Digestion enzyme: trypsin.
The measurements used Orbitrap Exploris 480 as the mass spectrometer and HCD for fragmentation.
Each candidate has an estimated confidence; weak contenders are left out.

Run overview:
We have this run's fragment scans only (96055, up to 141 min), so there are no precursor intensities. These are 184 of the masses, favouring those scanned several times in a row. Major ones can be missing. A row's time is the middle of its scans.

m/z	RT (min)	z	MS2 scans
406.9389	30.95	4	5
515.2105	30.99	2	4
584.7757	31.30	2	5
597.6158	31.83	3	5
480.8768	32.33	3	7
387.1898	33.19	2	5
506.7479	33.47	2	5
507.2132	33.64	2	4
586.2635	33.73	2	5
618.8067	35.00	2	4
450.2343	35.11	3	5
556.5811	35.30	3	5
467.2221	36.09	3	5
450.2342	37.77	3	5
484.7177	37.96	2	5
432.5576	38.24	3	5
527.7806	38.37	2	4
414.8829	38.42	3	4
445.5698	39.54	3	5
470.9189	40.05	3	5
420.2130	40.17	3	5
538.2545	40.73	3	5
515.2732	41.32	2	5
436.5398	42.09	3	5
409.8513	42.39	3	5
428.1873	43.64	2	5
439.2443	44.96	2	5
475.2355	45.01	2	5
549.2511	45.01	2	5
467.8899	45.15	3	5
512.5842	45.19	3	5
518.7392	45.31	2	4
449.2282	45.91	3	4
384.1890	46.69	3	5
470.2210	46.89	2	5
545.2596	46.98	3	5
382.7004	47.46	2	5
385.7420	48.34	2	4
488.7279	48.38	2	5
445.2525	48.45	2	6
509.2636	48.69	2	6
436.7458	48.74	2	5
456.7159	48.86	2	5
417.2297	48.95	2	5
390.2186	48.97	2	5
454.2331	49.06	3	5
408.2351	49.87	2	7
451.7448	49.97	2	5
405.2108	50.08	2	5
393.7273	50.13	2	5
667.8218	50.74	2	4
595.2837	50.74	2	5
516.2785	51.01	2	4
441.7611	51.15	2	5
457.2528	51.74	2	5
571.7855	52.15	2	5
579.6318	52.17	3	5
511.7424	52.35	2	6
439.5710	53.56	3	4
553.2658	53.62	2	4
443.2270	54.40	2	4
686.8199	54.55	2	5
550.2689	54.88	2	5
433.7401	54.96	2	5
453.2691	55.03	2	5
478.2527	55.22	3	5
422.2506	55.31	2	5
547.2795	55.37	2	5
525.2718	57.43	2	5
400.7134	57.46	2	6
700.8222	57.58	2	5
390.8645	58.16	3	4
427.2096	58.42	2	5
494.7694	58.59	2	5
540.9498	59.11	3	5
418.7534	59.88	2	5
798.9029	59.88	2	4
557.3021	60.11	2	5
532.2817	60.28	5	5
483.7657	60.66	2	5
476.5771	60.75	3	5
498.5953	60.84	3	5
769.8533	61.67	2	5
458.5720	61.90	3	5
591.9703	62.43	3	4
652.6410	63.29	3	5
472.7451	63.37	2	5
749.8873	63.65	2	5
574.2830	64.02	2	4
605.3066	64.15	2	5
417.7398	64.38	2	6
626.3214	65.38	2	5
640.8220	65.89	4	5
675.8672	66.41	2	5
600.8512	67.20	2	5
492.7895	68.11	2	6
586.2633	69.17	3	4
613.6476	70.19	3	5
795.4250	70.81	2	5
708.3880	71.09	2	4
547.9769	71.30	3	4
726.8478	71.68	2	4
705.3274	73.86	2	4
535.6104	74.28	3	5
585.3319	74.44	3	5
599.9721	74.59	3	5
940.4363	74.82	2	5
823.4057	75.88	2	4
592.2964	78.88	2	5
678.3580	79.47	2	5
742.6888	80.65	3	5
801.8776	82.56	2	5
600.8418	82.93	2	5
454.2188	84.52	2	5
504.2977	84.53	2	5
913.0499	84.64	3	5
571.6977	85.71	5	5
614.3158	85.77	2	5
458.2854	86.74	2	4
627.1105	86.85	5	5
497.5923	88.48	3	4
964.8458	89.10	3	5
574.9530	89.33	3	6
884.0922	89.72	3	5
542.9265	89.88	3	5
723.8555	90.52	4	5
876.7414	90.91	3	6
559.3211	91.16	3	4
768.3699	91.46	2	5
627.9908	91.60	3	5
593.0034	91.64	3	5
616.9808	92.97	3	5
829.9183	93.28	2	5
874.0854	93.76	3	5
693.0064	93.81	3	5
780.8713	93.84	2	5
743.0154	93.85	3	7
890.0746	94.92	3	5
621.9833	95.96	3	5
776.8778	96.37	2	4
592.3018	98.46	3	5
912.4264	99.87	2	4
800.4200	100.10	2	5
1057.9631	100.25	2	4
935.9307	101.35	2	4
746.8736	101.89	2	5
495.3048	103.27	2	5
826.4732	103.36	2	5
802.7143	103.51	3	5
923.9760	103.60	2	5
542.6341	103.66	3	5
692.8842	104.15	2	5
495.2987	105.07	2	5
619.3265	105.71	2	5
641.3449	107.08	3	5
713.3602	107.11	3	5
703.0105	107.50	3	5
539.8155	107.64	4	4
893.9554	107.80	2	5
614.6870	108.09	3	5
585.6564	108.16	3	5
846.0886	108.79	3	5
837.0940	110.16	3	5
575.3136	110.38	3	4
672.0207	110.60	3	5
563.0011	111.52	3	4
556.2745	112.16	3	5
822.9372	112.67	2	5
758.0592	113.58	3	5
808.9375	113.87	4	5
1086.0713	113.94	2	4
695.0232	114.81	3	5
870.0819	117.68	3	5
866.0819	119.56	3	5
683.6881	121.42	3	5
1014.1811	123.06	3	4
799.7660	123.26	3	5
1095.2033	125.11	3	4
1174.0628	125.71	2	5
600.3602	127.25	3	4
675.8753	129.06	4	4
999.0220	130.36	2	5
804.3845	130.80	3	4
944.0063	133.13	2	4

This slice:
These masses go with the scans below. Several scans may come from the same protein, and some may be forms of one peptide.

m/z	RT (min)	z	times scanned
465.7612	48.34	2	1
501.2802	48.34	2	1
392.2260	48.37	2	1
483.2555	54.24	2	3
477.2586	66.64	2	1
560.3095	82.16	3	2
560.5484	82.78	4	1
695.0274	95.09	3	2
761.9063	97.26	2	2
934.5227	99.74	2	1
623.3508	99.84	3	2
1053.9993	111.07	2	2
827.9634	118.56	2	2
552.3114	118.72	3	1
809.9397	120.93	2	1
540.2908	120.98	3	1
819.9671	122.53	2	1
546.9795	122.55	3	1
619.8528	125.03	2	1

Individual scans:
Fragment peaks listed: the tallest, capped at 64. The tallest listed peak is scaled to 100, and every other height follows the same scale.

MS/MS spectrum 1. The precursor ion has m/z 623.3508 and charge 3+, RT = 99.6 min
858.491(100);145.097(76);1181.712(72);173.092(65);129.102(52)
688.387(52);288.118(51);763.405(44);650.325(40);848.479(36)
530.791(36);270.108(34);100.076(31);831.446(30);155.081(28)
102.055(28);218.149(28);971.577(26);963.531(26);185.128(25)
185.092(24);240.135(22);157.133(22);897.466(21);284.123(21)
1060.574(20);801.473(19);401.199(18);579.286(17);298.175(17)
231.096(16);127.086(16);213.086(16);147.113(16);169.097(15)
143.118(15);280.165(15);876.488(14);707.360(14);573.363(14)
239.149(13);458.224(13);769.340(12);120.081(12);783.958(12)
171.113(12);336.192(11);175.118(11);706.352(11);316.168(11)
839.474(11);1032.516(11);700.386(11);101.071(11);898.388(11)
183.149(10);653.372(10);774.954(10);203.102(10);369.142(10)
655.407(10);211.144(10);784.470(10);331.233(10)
Proposed peptide: ATEEQKPLLGLDELIAK (confidence 0.99)
Explained peaks: 858.491 [y8], 145.097 [a2], 1181.712 [y11], 173.092 [b2], 129.102 [y1-H2O], 688.387 [y6], 848.479 [y15++], 155.081 [b2-H2O], 102.055 [imm. E], 218.149 [y2], 971.577 [y9], 897.466 [b8], 284.123 [b3-H2O], 801.473 [y7], 231.096 [internal TE], 213.086 [internal TE-H2O], 147.113 [y1], 143.118 [internal LG-CO], 573.363 [y5], 783.958 [y14++], 171.113 [internal LG], 839.474 [y15-H2O++], 101.071 [imm. Q], 183.149 [internal PL-CO], 774.954 [y14-H2O++], 203.102 [internal TE-CO], 655.407 [y12++], 211.144 [internal PL], 331.233 [y3]
Further peaks fit a co-eluting peptide: IAPSILAADFAR, charge 2, m/z 622.85; its peaks: 175.118 [y1], 185.128 [b2], 579.286 [y5], 650.325 [y6], 763.405 [y7], 876.488 [y8], 963.531 [y9], 1060.574 [y10]

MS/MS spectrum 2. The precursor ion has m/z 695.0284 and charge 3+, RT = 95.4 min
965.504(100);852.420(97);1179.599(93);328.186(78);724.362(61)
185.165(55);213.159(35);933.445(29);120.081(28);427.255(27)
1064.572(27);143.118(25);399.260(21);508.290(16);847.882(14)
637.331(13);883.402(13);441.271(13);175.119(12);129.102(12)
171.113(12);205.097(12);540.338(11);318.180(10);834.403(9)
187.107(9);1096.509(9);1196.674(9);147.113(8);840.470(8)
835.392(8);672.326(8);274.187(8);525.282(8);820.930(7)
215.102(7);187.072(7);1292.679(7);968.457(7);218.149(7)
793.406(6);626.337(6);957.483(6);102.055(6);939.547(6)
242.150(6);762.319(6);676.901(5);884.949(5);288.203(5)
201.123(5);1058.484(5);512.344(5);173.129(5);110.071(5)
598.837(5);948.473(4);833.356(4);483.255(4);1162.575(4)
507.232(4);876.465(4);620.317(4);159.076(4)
Proposed peptide: ADESNDVGLGVLIKPADDVR (confidence 0.90)
Explained peaks: 175.119 [y1], 672.326 [y6], 274.187 [y2], 187.072 [b2], 102.055 [imm. E], 676.901 [y13++], 159.076 [a2]
Further peaks fit a co-eluting peptide: FGLAGFEQHYPSELSGGMR, charge 3, m/z 695.00; its peaks: 205.097 [b2], 318.180 [b3], 507.232 [y5], 620.317 [y6], 933.445 [y9], 1096.509 [y10]

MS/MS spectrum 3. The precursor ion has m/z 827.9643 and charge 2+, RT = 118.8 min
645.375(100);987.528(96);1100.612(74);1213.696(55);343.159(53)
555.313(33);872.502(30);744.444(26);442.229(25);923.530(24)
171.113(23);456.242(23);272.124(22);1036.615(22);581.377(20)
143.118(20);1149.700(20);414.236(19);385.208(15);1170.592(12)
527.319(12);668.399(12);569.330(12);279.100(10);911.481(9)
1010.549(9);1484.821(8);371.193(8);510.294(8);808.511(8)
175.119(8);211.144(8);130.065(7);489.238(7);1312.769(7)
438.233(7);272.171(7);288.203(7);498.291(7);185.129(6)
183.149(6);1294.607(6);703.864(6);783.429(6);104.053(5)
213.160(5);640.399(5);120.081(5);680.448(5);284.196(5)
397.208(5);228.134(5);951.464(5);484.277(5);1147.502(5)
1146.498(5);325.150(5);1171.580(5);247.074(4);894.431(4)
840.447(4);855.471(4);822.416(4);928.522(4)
Proposed peptide: AVGDVLIDQVPLM(ox)LR (confidence 0.99)
Explained peaks: 645.375 [y5], 987.528 [y8], 1100.612 [y9], 1213.696 [y10], 343.159 [b4], 555.313 [b6], 872.502 [y7], 744.444 [y6], 442.229 [b5], 923.530 [y8-CH4SO], 171.113 [b2], 456.242 [internal IDQV], 272.124 [internal VGD], 1036.615 [y9-CH4SO], 581.377 [y5-CH4SO], 143.118 [a2], 1149.700 [y10-CH4SO], 414.236 [a5], 385.208 [internal GDVL], 527.319 [a6], 668.399 [b7], 911.481 [b9], 1010.549 [b10], 1484.821 [y13], 371.193 [internal VGDV], 175.119 [y1], 211.144 [internal PL], 1312.769 [y11], 288.203 [y2], 183.149 [internal PL-CO], 783.429 [b8], 104.053 [imm. M], 213.160 [internal VL], 640.399 [a7], 680.448 [y6-CH4SO], 228.134 [b3], 325.150 [b4-H2O], 855.471 [y7-NH3]

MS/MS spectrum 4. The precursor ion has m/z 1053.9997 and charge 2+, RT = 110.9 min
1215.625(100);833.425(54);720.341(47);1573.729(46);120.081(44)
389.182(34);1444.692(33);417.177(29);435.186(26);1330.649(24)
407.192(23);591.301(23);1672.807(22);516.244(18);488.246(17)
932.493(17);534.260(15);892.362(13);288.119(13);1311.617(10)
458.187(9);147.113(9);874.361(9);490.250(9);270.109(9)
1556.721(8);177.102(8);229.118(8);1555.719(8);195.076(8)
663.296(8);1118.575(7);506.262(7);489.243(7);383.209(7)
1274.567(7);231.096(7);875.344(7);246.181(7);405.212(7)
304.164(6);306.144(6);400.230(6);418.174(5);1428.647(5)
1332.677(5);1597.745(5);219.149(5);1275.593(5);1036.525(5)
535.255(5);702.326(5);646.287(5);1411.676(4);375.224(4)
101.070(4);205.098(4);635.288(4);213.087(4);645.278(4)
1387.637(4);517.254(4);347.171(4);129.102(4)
Proposed peptide: ETGFVENDPWVIETDEVK (confidence 0.99)
Explained peaks: 1215.625 [y10], 833.425 [y7], 720.341 [y6], 1573.729 [y13], 120.081 [imm. F], 1444.692 [y12], 417.177 [b4-H2O], 435.186 [b4], 1330.649 [y11], 407.192 [a4], 591.301 [y5], 1672.807 [y14], 516.244 [b5-H2O], 932.493 [y8], 534.260 [b5], 892.362 [b8], 288.119 [b3], 458.187 [internal VEND], 147.113 [y1], 874.361 [b8-H2O], 490.250 [y4], 270.109 [b3-H2O], 1556.721 [y13-NH3], 177.102 [internal GF-CO], 229.118 [internal VE], 1555.719 [y13-H2O], 663.296 [b6], 1118.575 [y9], 506.262 [a5], 383.209 [internal PWV], 1274.567 [b11], 231.096 [b2], 875.344 [b8-NH3], 246.181 [y2], 405.212 [internal TGFV], 304.164 [internal GFV], 306.144 [internal TGF], 702.326 [y6-H2O], 375.224 [y3], 205.098 [internal GF], 213.087 [b2-H2O], 1387.637 [b12], 129.102 [y1-H2O]

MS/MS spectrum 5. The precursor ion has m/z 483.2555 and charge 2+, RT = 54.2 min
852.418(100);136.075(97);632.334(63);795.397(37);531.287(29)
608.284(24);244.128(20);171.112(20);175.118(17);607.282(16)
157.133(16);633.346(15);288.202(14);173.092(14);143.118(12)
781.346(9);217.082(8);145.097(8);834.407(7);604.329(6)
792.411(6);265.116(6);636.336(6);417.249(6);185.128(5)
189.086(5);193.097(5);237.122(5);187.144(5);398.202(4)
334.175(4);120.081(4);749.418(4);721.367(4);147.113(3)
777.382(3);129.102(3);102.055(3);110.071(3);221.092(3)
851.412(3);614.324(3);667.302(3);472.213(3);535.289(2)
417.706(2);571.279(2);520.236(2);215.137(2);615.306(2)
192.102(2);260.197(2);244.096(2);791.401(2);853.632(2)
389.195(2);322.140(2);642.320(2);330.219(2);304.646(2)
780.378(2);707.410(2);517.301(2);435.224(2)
Proposed peptide: LGYTNELR (confidence 0.99)
Explained peaks: 852.418 [y7], 136.075 [imm. Y], 632.334 [y5], 795.397 [y6], 531.287 [y4], 171.112 [b2], 175.118 [y1], 288.202 [y2], 143.118 [a2], 834.407 [y7-H2O], 265.116 [internal YT], 417.249 [y3], 193.097 [internal GY-CO], 237.122 [internal YT-CO], 398.202 [y6++], 334.175 [b3], 777.382 [y6-H2O], 102.055 [imm. E], 221.092 [internal GY], 614.324 [y5-H2O], 417.706 [y7-H2O++], 615.306 [y5-NH3], 389.195 [y6-H2O++], 322.140 [internal GYT], 435.224 [b4]

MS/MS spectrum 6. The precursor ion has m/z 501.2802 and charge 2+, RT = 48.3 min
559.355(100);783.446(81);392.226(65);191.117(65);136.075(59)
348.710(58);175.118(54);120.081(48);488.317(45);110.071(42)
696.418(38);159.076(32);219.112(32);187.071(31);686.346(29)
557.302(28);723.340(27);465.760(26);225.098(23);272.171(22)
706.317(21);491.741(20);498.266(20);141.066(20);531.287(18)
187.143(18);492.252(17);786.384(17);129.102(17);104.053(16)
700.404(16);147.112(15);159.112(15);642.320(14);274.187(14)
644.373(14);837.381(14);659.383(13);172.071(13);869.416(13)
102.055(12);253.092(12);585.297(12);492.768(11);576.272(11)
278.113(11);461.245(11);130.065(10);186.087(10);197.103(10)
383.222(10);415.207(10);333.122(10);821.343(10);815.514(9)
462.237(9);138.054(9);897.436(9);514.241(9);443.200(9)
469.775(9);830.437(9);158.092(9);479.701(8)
Proposed peptide: AFSHASLLR (confidence 0.99)
Explained peaks: 559.355 [y5], 783.446 [y7], 392.226 [y7++], 191.117 [a2], 348.710 [y6++], 175.118 [y1], 120.081 [imm. F], 488.317 [y4], 110.071 [imm. H], 696.418 [y6], 159.076 [internal AS], 219.112 [b2], 465.760 [y8++], 225.098 [internal SH], 141.066 [internal AS-H2O], 492.768 [parent-NH3++], 197.103 [internal SH-CO], 383.222 [y7-H2O++], 415.207 [a4], 514.241 [b5], 443.200 [b4], 158.092 [y1-NH3]

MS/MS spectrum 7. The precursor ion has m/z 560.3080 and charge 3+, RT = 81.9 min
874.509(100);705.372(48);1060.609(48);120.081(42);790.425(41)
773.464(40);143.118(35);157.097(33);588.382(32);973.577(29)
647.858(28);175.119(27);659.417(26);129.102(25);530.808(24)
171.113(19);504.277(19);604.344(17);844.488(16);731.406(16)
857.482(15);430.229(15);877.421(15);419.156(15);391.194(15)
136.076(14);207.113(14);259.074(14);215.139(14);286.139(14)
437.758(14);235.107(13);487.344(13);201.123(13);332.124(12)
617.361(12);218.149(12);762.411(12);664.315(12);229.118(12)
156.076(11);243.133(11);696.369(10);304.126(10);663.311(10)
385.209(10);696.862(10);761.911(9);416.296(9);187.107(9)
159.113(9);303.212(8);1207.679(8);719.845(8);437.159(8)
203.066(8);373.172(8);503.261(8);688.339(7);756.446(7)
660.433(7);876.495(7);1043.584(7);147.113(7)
Proposed peptide: VGIDSFSVTNATALKR (confidence 0.99)
Explained peaks: 874.509 [y8], 705.372 [y13++], 1060.609 [y10], 120.081 [imm. F], 790.425 [y15++], 773.464 [y7], 143.118 [internal GI-CO], 157.097 [b2], 588.382 [y5], 973.577 [y9], 647.858 [y12++], 175.119 [y1], 659.417 [y6], 129.102 [a2], 530.808 [y10++], 171.113 [internal GI], 604.344 [y11++], 857.482 [y8-NH3], 207.113 [internal SF-CO], 286.139 [internal GID], 437.758 [y8++], 235.107 [internal SF], 201.123 [internal VT], 762.411 [y14++ M+1], 229.118 [internal ID], 696.369 [y13-H2O++], 385.209 [b4], 696.862 [y13-NH3++], 761.911 [y14++], 416.296 [y3], 187.107 [internal SV], 159.113 [internal SV-CO], 303.212 [y2], 1207.679 [y11], 203.066 [internal DS], 373.172 [internal GIDS], 1043.584 [y10-NH3]
Further peaks fit a co-eluting peptide: EM(ox)LNILSER, charge 2, m/z 560.79; its peaks: 391.194 [y3], 504.277 [y4], 617.361 [y5], 731.406 [y6], 844.488 [y7]

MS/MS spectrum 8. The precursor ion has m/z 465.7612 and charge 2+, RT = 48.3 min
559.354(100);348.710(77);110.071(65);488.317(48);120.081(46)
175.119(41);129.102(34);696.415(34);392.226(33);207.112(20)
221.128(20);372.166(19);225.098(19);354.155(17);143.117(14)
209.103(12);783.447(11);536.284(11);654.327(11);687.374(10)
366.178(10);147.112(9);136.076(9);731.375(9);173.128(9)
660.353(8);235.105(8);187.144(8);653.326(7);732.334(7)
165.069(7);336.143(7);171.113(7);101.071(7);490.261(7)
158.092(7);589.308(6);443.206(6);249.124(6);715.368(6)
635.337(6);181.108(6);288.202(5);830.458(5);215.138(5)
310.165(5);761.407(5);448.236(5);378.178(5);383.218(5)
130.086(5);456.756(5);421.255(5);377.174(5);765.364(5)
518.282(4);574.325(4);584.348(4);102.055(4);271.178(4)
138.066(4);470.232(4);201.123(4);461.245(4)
Against scan 6, the neutral mass is about 71.04 Da lighter. Shared peaks include scan 6's y1, y4, y5, y6, y6++, y7 and y7++. Moved by the same mass: scan 6's b4 to 372.166 (b3 here), b5 to 443.206 (b4 here).
Proposed peptide: FSHASLLR (confidence 0.99)
Explained peaks: 559.354 [y5], 348.710 [y6++], 110.071 [imm. H], 488.317 [y4], 120.081 [imm. F], 175.119 [y1], 696.415 [y6], 392.226 [y7++], 207.112 [a2], 372.166 [b3], 225.098 [internal SH], 354.155 [b3-H2O], 209.103 [internal HA], 783.447 [y7], 173.128 [internal SL-CO], 235.105 [b2], 158.092 [y1-NH3], 443.206 [b4], 181.108 [internal HA-CO], 288.202 [y2], 383.218 [y7-H2O++], 456.756 [parent-H2O++], 271.178 [y2-NH3], 201.123 [internal SL]

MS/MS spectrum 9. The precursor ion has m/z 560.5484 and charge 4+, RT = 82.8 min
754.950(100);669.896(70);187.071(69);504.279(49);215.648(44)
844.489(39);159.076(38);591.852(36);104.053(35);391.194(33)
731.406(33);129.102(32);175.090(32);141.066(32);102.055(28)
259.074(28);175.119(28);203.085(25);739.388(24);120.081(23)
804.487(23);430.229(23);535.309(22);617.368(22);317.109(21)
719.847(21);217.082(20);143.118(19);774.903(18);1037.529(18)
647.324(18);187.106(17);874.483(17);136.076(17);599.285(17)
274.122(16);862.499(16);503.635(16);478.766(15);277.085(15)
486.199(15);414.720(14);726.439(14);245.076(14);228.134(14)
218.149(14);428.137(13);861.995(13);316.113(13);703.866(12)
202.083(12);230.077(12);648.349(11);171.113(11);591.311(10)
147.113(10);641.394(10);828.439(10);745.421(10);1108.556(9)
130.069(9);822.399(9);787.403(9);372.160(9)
Compared with scan 2, the neutral mass is about 156.10 Da heavier. Shared peaks include that scan's b2 and y1. Shifted by that mass, divided by the ion's charge: scan 2's y6 to 828.439 (y7 here), y13++ to 754.950 (y14++ here).
Proposed peptide: ADESNDVGLGVLIKPADDVRR (confidence 0.99)
Explained peaks: 754.950 [y14++], 669.896 [y12++], 187.071 [b2], 215.648 [y3++], 159.076 [a2], 591.852 [y10++], 102.055 [imm. E], 175.119 [y1], 804.487 [y15++], 535.309 [y9++], 317.109 [internal SND], 862.499 [y16++ M+1], 503.635 [y14+++], 478.766 [y8++], 414.720 [y7++], 726.439 [y13++], 228.134 [internal GLG], 861.995 [y16++], 316.113 [b3], 828.439 [y7]
Further peaks fit a co-eluting peptide: MAALNAAYEAIEKER, charge 3, m/z 560.62; its peaks: 203.085 [b2], 274.122 [b3], 745.421 [y6], 1037.529 [y8], 1108.556 [y9]

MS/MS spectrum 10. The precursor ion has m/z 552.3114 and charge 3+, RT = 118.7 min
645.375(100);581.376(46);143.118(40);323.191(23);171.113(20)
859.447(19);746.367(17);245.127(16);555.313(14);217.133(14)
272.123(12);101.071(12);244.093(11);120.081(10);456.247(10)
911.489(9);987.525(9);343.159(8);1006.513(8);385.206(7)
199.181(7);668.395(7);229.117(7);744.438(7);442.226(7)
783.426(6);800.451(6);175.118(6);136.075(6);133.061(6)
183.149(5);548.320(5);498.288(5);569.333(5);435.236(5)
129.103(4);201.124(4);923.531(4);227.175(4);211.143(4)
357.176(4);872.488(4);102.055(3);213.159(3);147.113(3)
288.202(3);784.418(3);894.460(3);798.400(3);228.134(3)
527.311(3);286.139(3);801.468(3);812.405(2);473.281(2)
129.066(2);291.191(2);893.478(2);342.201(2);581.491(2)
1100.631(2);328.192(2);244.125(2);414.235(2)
The same neutral mass as scan 3, at another charge and at about the same time. Shared peaks include scan 3's b8, b9, y1, y2, y5, y6, y7 and y8.
Proposed peptide: AVGDVLIDQVPLM(ox)LR (confidence 0.99)
Explained peaks: 645.375 [y5], 581.376 [y5-CH4SO], 143.118 [a2], 323.191 [y5++], 171.113 [b2], 555.313 [b6], 272.123 [internal VGD], 101.071 [imm. Q], 244.093 [internal DQ], 456.247 [internal IDQV], 911.489 [b9], 987.525 [y8], 343.159 [b4], 385.206 [internal GDVL], 199.181 [internal LI-CO], 668.395 [b7], 229.117 [internal ID], 744.438 [y6], 442.226 [b5], 783.426 [b8], 175.118 [y1], 183.149 [internal PL-CO], 548.320 [y4], 435.236 [y3], 201.124 [internal ID-CO], 923.531 [y8-CH4SO], 227.175 [internal LI], 211.143 [internal PL], 357.176 [internal IDQ], 872.488 [y7], 213.159 [internal VL], 288.202 [y2], 894.460 [b9-NH3], 228.134 [b3], 291.191 [y5-CH4SO++], 893.478 [b9-H2O], 342.201 [internal LID], 414.235 [a5]

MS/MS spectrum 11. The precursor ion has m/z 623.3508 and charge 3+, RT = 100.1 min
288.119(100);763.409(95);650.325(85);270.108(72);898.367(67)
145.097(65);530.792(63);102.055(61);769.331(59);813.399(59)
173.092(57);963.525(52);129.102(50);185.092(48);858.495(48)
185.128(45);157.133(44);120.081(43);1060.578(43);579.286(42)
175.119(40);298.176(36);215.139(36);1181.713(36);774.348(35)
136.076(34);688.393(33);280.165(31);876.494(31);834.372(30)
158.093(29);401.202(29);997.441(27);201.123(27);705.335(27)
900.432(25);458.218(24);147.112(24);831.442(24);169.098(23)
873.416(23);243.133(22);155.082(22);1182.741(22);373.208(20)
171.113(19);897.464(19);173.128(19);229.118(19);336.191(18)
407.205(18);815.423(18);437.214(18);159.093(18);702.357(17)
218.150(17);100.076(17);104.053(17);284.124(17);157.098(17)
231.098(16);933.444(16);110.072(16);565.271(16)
Same precursor as scan 1 and at about the same time. The peaks in common include that scan's b2, b8, y1, y2, y6, y8 and y11.
Proposed peptide: ATEEQKPLLGLDELIAK (confidence 0.90)
Explained peaks: 145.097 [a2], 102.055 [imm. E], 173.092 [b2], 129.102 [y1-H2O], 858.495 [y8], 1181.713 [y11], 688.393 [y6], 201.123 [y2-NH3], 147.112 [y1], 155.082 [b2-H2O], 897.464 [b8], 218.150 [y2], 284.124 [b3-H2O]
Further peaks fit a co-eluting peptide: TAETELEVVEGM(ox)QFDR, charge 3, m/z 623.96; its peaks: 175.119 [y1], 437.214 [y3], 565.271 [y4], 769.331 [y6], 774.348 [b7], 873.416 [b8], 898.367 [y7], 997.441 [y8]

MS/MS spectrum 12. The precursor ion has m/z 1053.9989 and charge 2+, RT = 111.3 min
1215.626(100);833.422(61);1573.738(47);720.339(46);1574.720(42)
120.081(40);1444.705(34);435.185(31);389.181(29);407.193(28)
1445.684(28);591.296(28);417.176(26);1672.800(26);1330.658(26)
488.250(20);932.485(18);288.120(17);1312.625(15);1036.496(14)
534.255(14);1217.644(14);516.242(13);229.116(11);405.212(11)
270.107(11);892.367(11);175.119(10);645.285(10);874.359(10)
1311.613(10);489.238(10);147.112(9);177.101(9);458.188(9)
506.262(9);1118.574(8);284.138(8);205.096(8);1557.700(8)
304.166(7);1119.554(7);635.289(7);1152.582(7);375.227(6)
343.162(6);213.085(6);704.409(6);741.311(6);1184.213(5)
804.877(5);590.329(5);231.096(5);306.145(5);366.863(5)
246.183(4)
Same precursor as scan 4 and at about the same time. The peaks in common include scan 4's y7, y8, y9, y10, y11, y12, y13 and y14.
Proposed peptide: ETGFVENDPWVIETDEVK (confidence 0.99)
Explained peaks: 1215.626 [y10], 833.422 [y7], 1573.738 [y13], 720.339 [y6], 120.081 [imm. F], 1444.705 [y12], 435.185 [b4], 407.193 [a4], 591.296 [y5], 417.176 [b4-H2O], 1672.800 [y14], 1330.658 [y11], 932.485 [y8], 288.120 [b3], 1312.625 [y11-H2O], 534.255 [b5], 516.242 [b5-H2O], 229.116 [internal VE], 405.212 [internal TGFV], 270.107 [b3-H2O], 892.367 [b8], 645.285 [b6-H2O], 874.359 [b8-H2O], 147.112 [y1], 177.101 [internal GF-CO], 458.188 [internal VEND], 506.262 [a5], 1118.574 [y9], 284.138 [internal PW], 205.096 [internal GF], 304.166 [internal GFV], 375.227 [y3], 343.162 [internal VEN], 213.085 [b2-H2O], 231.096 [b2], 306.145 [internal TGF], 246.183 [y2]

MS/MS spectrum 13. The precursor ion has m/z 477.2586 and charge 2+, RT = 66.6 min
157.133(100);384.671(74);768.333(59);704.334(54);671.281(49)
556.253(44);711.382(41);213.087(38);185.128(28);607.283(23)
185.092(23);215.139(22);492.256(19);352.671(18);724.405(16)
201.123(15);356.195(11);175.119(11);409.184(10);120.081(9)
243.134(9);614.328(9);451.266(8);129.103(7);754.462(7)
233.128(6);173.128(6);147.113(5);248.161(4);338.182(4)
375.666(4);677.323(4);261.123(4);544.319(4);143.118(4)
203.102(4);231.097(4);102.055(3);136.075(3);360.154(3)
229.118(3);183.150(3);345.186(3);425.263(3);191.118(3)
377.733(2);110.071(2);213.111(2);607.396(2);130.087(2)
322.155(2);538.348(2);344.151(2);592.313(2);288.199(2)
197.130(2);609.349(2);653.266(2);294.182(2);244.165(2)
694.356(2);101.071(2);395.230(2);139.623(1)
Proposed peptide: LEPYLYR (confidence 0.80)
Explained peaks: 711.382 [y5], 215.139 [a2], 356.195 [y5++], 175.119 [y1], 243.134 [b2], 614.328 [y4], 451.266 [y3], 338.182 [y2], 102.055 [imm. E], 136.075 [imm. Y], 694.356 [y5-NH3]
Further peaks fit a co-eluting peptide: ALPDFSM(ox)R, charge 2, m/z 476.73; its peaks: 185.128 [b2], 322.155 [y2], 409.184 [y3], 556.253 [y4], 671.281 [y5], 768.333 [y6]

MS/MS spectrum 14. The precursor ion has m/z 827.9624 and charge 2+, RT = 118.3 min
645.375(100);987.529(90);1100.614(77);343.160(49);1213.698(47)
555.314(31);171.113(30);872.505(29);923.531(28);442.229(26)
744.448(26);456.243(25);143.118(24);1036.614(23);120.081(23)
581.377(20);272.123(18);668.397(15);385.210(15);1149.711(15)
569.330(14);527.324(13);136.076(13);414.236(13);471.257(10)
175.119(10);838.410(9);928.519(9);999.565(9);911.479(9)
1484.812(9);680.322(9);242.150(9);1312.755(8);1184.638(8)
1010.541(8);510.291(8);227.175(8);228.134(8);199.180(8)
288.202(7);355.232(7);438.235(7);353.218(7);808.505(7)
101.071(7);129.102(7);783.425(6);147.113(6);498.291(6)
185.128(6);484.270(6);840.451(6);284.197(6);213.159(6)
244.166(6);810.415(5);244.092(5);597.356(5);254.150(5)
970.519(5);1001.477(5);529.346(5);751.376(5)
The same neutral mass as scan 10, in a different charge state and at about the same time. Shared peaks include scan 10's b8, b9, y1, y2, y5, y6, y7 and y8.
Proposed peptide: AVGDVLIDQVPLM(ox)LR (confidence 0.99)
Explained peaks: 645.375 [y5], 987.529 [y8], 1100.614 [y9], 343.160 [b4], 1213.698 [y10], 555.314 [b6], 171.113 [b2], 872.505 [y7], 923.531 [y8-CH4SO], 442.229 [b5], 744.448 [y6], 456.243 [internal IDQV], 143.118 [a2], 1036.614 [y9-CH4SO], 581.377 [y5-CH4SO], 272.123 [internal VGD], 668.397 [b7], 385.210 [internal GDVL], 414.236 [a5], 175.119 [y1], 911.479 [b9], 1484.812 [y13], 1312.755 [y11], 1010.541 [b10], 227.175 [internal LI], 228.134 [b3], 199.180 [internal LI-CO], 288.202 [y2], 808.505 [y7-CH4SO], 101.071 [imm. Q], 783.425 [b8], 213.159 [internal VL], 244.092 [internal DQ]

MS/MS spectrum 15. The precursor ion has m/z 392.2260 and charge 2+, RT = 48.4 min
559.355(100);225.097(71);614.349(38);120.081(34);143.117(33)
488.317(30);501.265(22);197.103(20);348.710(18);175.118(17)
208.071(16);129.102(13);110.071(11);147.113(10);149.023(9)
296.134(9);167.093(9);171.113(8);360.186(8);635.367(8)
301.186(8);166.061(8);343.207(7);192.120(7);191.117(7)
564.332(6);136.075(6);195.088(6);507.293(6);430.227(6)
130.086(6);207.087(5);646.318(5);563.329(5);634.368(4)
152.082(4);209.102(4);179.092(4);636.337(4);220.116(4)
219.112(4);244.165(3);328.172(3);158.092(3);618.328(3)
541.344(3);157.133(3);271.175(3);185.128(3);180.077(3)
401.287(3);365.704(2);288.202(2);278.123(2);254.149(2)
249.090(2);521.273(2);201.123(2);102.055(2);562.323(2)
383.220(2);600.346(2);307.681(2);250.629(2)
Compared with scan 8, this peptide measures about 147.07 Da lighter. Shared peaks include scan 8's y1, y2, y4, y5 and y6++. Moved by the same mass: scan 8's b3 to 225.097 (b2 here), b4 to 296.134 (b3 here).
Proposed peptide: SHASLLR (confidence 0.99)
Explained peaks: 559.355 [y5], 225.097 [b2], 488.317 [y4], 197.103 [a2], 348.710 [y6++], 175.118 [y1], 110.071 [imm. H], 296.134 [b3], 207.087 [b2-H2O], 209.102 [internal HA], 158.092 [y1-NH3], 541.344 [y5-H2O], 271.175 [y2-NH3], 401.287 [y3], 288.202 [y2], 278.123 [b3-H2O], 201.123 [internal SL], 383.220 [parent-H2O++]

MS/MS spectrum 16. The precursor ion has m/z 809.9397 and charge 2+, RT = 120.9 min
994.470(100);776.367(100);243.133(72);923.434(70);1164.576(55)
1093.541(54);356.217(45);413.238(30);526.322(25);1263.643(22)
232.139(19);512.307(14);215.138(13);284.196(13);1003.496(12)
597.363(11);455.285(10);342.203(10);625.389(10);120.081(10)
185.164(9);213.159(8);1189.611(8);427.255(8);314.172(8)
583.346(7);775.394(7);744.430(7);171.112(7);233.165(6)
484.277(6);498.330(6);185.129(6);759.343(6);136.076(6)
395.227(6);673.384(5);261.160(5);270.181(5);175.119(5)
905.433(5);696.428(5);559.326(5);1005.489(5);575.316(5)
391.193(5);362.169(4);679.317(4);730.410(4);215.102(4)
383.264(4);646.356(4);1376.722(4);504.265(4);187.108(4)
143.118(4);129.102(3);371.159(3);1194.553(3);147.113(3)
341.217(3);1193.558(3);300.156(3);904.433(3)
Proposed peptide: LEIVAVAFPAFNDGR (confidence 0.90)
Explained peaks: 994.470 [y9], 776.367 [y7], 243.133 [b2], 923.434 [y8], 1164.576 [y11], 1093.541 [y10], 356.217 [b3], 413.238 [internal EIVA], 526.322 [b5], 1263.643 [y12], 232.139 [y2], 215.138 [a2], 284.196 [internal IVA], 455.285 [b4], 342.203 [internal EIV], 625.389 [b6], 120.081 [imm. F], 185.164 [internal IV-CO], 213.159 [internal IV], 171.112 [internal VA], 498.330 [a5], 759.343 [y7-NH3], 270.181 [internal VAV], 175.119 [y1], 696.428 [b7], 679.317 [y6], 383.264 [internal IVAV], 1376.722 [y13], 143.118 [internal VA-CO], 341.217 [internal VAVA]
Further peaks fit a co-eluting peptide: VFDLALDYPTGDITEEAALSER, charge 3, m/z 809.06; its peaks: 362.169 [b3], 391.193 [y3], 575.316 [y5], 775.394 [y7], 904.433 [y8]

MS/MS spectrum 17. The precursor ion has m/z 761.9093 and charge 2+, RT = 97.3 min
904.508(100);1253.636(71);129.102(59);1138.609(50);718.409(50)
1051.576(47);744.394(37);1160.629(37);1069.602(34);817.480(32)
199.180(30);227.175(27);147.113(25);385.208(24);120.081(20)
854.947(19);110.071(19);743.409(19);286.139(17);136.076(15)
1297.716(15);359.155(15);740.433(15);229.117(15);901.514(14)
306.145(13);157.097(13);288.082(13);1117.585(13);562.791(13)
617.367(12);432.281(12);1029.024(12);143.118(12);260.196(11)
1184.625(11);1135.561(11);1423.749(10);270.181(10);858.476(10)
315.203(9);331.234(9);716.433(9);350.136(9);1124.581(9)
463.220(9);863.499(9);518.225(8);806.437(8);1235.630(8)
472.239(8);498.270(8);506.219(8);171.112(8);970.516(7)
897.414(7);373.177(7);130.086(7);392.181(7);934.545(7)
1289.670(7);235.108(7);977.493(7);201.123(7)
Compared with scan 7, the neutral mass is about 156.10 Da lighter. Shared peaks include that scan's b2 and b4. Shifted by that mass: that scan's y2 to 147.113 (y1 here), y3 to 260.196 (y2 here), y5 to 432.281 (y4 here), y7 to 617.367 (y6 here), y8 to 718.409 (y7 here).
Proposed peptide: VGIDSFSVTNATALK (confidence 0.99)
Explained peaks: 904.508 [y9], 1253.636 [y12], 129.102 [a2], 1138.609 [y11], 718.409 [y7], 1051.576 [y10], 817.480 [y8], 147.113 [y1], 385.208 [b4], 120.081 [imm. F], 286.139 [internal GID], 229.117 [internal ID], 157.097 [b2], 617.367 [y6], 432.281 [y4], 143.118 [internal GI-CO], 260.196 [y2], 1423.749 [y14], 270.181 [b3], 331.234 [y3], 350.136 [internal DSF], 463.220 [internal IDSF], 1235.630 [y12-H2O], 472.239 [b5], 171.112 [internal GI], 130.086 [y1-NH3], 235.108 [internal SF], 201.123 [internal VT]
Further peaks fit a co-eluting peptide: KVLSDMAIHEPEAFGALVSAAK, charge 3, m/z 762.07; its peaks: 716.433 [y8], 858.476 [b8], 863.499 [y9], 1124.581 [b10], 1160.629 [y12], 1289.670 [y13]

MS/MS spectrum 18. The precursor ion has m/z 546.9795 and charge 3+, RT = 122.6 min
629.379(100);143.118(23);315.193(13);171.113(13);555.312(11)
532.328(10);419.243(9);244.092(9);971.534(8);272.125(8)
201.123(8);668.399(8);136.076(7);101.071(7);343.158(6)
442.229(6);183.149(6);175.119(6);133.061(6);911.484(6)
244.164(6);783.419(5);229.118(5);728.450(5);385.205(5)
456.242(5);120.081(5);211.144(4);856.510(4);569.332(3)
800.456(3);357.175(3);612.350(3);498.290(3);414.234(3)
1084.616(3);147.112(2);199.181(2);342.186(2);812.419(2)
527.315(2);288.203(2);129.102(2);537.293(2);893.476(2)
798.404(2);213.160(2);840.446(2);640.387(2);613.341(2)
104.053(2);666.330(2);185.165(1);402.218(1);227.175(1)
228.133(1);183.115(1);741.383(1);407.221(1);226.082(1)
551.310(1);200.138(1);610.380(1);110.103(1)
Against scan 14, the neutral mass is about 15.99 Da lighter. Shared peaks include scan 14's b4, b5, b6, b7, b8, b9, y1 and y2. Moved by the same mass: that scan's y5 to 629.379, y6 to 728.450, y7 to 856.510, y8 to 971.534, y9 to 1084.616.
Proposed peptide: AVGDVLIDQVPLMLR (confidence 0.99)
Explained peaks: 629.379 [y5], 143.118 [a2], 315.193 [y5++], 171.113 [b2], 555.312 [b6], 532.328 [y4], 419.243 [y3], 244.092 [internal DQ], 971.534 [y8], 272.125 [internal VGD], 201.123 [internal ID-CO], 668.399 [b7], 101.071 [imm. Q], 343.158 [b4], 442.229 [b5], 183.149 [internal PL-CO], 175.119 [y1], 911.484 [b9], 783.419 [b8], 229.118 [internal ID], 728.450 [y6], 385.205 [internal GDVL], 456.242 [internal IDQV], 211.144 [internal PL], 856.510 [y7], 357.175 [internal IDQ], 612.350 [y5-NH3], 414.234 [a5], 1084.616 [y9], 199.181 [internal LI-CO], 342.186 [internal PLM], 527.315 [a6], 288.203 [y2], 893.476 [b9-H2O], 213.160 [internal VL], 104.053 [imm. M], 185.165 [internal VL-CO], 402.218 [y3-NH3], 227.175 [internal LI], 228.133 [b3], 200.138 [a3]

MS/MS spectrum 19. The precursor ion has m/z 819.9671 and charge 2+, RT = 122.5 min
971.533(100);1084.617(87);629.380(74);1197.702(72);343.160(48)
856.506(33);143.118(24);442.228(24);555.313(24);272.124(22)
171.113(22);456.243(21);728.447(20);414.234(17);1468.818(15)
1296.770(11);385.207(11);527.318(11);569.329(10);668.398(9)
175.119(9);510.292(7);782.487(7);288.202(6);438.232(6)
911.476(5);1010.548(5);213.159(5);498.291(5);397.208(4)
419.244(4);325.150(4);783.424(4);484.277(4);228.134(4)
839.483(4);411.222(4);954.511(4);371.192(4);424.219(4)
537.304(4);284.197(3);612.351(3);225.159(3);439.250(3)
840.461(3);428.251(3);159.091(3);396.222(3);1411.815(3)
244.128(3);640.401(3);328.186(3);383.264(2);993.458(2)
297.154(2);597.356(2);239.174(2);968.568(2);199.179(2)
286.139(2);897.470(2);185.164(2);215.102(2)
Same neutral mass as scan 18, in a different charge state and at about the same time. The peaks in common include scan 18's y1, y2, y3, y5, y6, y7, y8 and y9.
Proposed peptide: AVGDVLIDQVPLMLR (confidence 0.99)
Explained peaks: 971.533 [y8], 1084.617 [y9], 629.380 [y5], 1197.702 [y10], 343.160 [b4], 856.506 [y7], 143.118 [a2], 442.228 [b5], 555.313 [b6], 272.124 [internal VGD], 171.113 [b2], 456.243 [internal IDQV], 728.447 [y6], 414.234 [a5], 1468.818 [y13], 1296.770 [y11], 385.207 [internal GDVL], 527.318 [a6], 668.398 [b7], 175.119 [y1], 288.202 [y2], 911.476 [b9], 1010.548 [b10], 213.159 [internal VL], 419.244 [y3], 325.150 [b4-H2O], 783.424 [b8], 228.134 [b3], 839.483 [y7-NH3], 954.511 [y8-NH3], 371.192 [internal VGDV], 424.219 [b5-H2O], 537.304 [b6-H2O], 612.351 [y5-NH3], 640.401 [a7], 328.186 [internal DVL], 185.164 [internal VL-CO], 215.102 [internal DV]

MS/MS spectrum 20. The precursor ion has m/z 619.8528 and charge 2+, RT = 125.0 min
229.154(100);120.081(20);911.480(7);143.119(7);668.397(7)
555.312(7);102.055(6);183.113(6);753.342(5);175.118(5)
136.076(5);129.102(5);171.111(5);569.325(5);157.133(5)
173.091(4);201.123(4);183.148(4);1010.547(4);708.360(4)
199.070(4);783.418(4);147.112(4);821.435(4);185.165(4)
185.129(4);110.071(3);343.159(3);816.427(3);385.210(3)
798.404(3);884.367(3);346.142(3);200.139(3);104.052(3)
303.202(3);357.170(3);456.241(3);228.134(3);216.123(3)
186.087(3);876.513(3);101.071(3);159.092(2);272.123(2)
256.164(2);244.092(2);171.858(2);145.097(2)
Compared with scan 18, this peptide measures about 400.23 Da lighter. Shared peaks include scan 18's b2, b3, b4, b6, b7, b8 and b9. Shifted by that mass: that scan's y5 to 229.154 (y2 here).
Proposed peptide: AVGDVLIDQVPL (confidence 0.99)
Explained peaks: 229.154 [y2], 911.480 [b9], 143.119 [a2], 668.397 [b7], 555.312 [b6], 171.111 [b2], 1010.547 [b10], 783.418 [b8], 343.159 [b4], 385.210 [internal GDVL], 200.139 [a3], 456.241 [internal IDQV], 228.134 [b3], 101.071 [imm. Q], 272.123 [internal VGD], 244.092 [internal DQ]

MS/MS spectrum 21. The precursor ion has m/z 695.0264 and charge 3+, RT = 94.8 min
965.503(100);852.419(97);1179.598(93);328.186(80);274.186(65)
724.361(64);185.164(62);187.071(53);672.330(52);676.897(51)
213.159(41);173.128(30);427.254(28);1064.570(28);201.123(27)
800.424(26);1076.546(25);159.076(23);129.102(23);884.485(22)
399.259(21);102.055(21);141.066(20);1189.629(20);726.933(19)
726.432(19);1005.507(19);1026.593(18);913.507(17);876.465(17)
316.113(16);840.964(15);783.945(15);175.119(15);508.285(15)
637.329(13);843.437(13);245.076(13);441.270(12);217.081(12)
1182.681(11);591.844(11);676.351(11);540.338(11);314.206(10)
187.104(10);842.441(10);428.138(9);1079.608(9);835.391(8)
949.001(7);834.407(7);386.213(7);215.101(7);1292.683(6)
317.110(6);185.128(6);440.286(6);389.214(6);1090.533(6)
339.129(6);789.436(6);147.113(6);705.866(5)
Same precursor as scan 2. Recurring here: that scan's b2, y1, y2, y6 and y13++.
Proposed peptide: ADESNDVGLGVLIKPADDVR (confidence 0.99)
Explained peaks: 274.186 [y2], 187.071 [b2], 672.330 [y6], 676.897 [y13++], 800.424 [y7], 159.076 [a2], 884.485 [y17++], 102.055 [imm. E], 726.933 [y14++ M+1], 726.432 [y14++], 1026.593 [y9], 913.507 [y8], 316.113 [b3], 840.964 [y16++], 783.945 [y15++], 175.119 [y1], 1182.681 [y11], 591.844 [y11++], 949.001 [y18++], 317.110 [internal SND], 389.214 [y3]
Further peaks fit a co-eluting peptide: SILAESILETEGK, charge 2, m/z 695.38; its peaks: 147.113 [y1], 201.123 [b2], 314.206 [b3], 676.351 [y6], 789.436 [y7], 876.465 [y8], 1005.507 [y9], 1076.546 [y10], 1189.629 [y11]

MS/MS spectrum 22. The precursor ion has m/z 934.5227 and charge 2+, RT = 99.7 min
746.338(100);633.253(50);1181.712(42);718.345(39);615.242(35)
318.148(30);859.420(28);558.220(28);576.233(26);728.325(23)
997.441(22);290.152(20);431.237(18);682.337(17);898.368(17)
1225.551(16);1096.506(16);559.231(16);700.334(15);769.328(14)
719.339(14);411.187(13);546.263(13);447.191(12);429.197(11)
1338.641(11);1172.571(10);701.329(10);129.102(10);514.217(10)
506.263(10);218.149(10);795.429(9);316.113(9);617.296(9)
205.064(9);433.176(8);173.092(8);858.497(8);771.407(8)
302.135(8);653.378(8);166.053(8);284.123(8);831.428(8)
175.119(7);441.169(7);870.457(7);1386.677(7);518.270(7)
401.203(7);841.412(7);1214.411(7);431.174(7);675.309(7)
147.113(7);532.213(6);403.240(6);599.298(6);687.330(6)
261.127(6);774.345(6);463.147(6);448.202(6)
Same neutral mass as scan 1, at another charge and at about the same time. Shared peaks include that scan's b2, y1, y2, y8 and y11.
Proposed peptide: ATEEQKPLLGLDELIAK (confidence 0.90)
Explained peaks: 1181.712 [y11], 559.231 [b5], 129.102 [y1-H2O], 218.149 [y2], 173.092 [b2], 858.497 [y8], 302.135 [b3], 284.123 [b3-H2O], 431.174 [b4], 147.113 [y1], 687.330 [b6]
Further peaks fit a co-eluting peptide: TAETELEVVEGM(ox)QFDR, charge 2, m/z 935.42; its peaks: 175.119 [y1], 769.328 [y6], 774.345 [b7], 898.368 [y7], 997.441 [y8], 1096.506 [y9], 1225.551 [y10], 1338.641 [y11]

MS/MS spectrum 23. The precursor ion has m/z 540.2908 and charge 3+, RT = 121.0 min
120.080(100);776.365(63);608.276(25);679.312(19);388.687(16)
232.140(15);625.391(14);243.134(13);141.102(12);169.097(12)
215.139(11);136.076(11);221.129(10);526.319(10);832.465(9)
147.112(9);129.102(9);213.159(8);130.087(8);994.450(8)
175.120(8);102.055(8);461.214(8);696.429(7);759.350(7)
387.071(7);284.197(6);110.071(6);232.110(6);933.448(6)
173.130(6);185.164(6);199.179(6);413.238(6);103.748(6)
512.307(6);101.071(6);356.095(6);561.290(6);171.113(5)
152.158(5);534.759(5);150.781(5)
The same neutral mass as scan 16, in a different charge state and at about the same time. The peaks in common include scan 16's b2, b5, b6, b7, y1, y2, y6 and y7.
Proposed peptide: LEIVAVAFPAFNDGR (confidence 0.99)
Explained peaks: 120.080 [imm. F], 776.365 [y7], 608.276 [y5], 679.312 [y6], 388.687 [y7++], 232.140 [y2], 625.391 [b6], 243.134 [b2], 141.102 [internal PA-CO], 169.097 [internal PA], 215.139 [a2], 526.319 [b5], 213.159 [internal IV], 175.120 [y1], 102.055 [imm. E], 461.214 [y4], 696.429 [b7], 759.350 [y7-NH3], 284.197 [internal IVA], 185.164 [internal IV-CO], 413.238 [internal EIVA], 171.113 [internal VA]

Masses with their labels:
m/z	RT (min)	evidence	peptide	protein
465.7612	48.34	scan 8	FSHASLLR	DUF934 domain-containing protein (Q1MGY4)
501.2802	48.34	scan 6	AFSHASLLR	DUF934 domain-containing protein (Q1MGY4)
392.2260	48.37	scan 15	SHASLLR	DUF934 domain-containing protein (Q1MGY4)
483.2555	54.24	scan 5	LGYTNELR	DUF934 domain-containing protein (Q1MGY4)
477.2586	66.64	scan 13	LEPYLYR (uncertain)	DUF934 domain-containing protein (Q1MGY4), if the peptide is right
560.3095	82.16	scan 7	VGIDSFSVTNATALKR	DUF934 domain-containing protein (Q1MGY4)
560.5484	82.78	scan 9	ADESNDVGLGVLIKPADDVRR	DUF934 domain-containing protein (Q1MGY4)
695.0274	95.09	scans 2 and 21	ADESNDVGLGVLIKPADDVR	DUF934 domain-containing protein (Q1MGY4)
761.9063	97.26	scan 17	VGIDSFSVTNATALK	DUF934 domain-containing protein (Q1MGY4)
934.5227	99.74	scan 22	ATEEQKPLLGLDELIAK	DUF934 domain-containing protein (Q1MGY4)
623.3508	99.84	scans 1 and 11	ATEEQKPLLGLDELIAK	DUF934 domain-containing protein (Q1MGY4)
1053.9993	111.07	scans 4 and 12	ETGFVENDPWVIETDEVK	DUF934 domain-containing protein (Q1MGY4)
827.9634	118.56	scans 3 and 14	AVGDVLIDQVPLM(ox)LR	DUF934 domain-containing protein (Q1MGY4)
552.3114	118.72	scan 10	AVGDVLIDQVPLM(ox)LR	DUF934 domain-containing protein (Q1MGY4)
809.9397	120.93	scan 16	LEIVAVAFPAFNDGR	DUF934 domain-containing protein (Q1MGY4)
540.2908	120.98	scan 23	LEIVAVAFPAFNDGR	DUF934 domain-containing protein (Q1MGY4)
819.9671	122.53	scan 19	AVGDVLIDQVPLMLR	DUF934 domain-containing protein (Q1MGY4)
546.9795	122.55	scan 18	AVGDVLIDQVPLMLR	DUF934 domain-containing protein (Q1MGY4)
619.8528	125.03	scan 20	AVGDVLIDQVPL	DUF934 domain-containing protein (Q1MGY4)

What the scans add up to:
- Scans 1, 2, 3, 4, 5, 6, 7, 8, 9, 10, 11, 12, 14, 15, 16, 17, 18, 19, 20, 21, 22 and 23: 13 peptides of DUF934 domain-containing protein (RL2291, Q1MGY4, Rhizobium johnstonii). These scans cover residues 7-62, 70-93 and 96-134 of its 170 residues. Scan 13 may belong here too.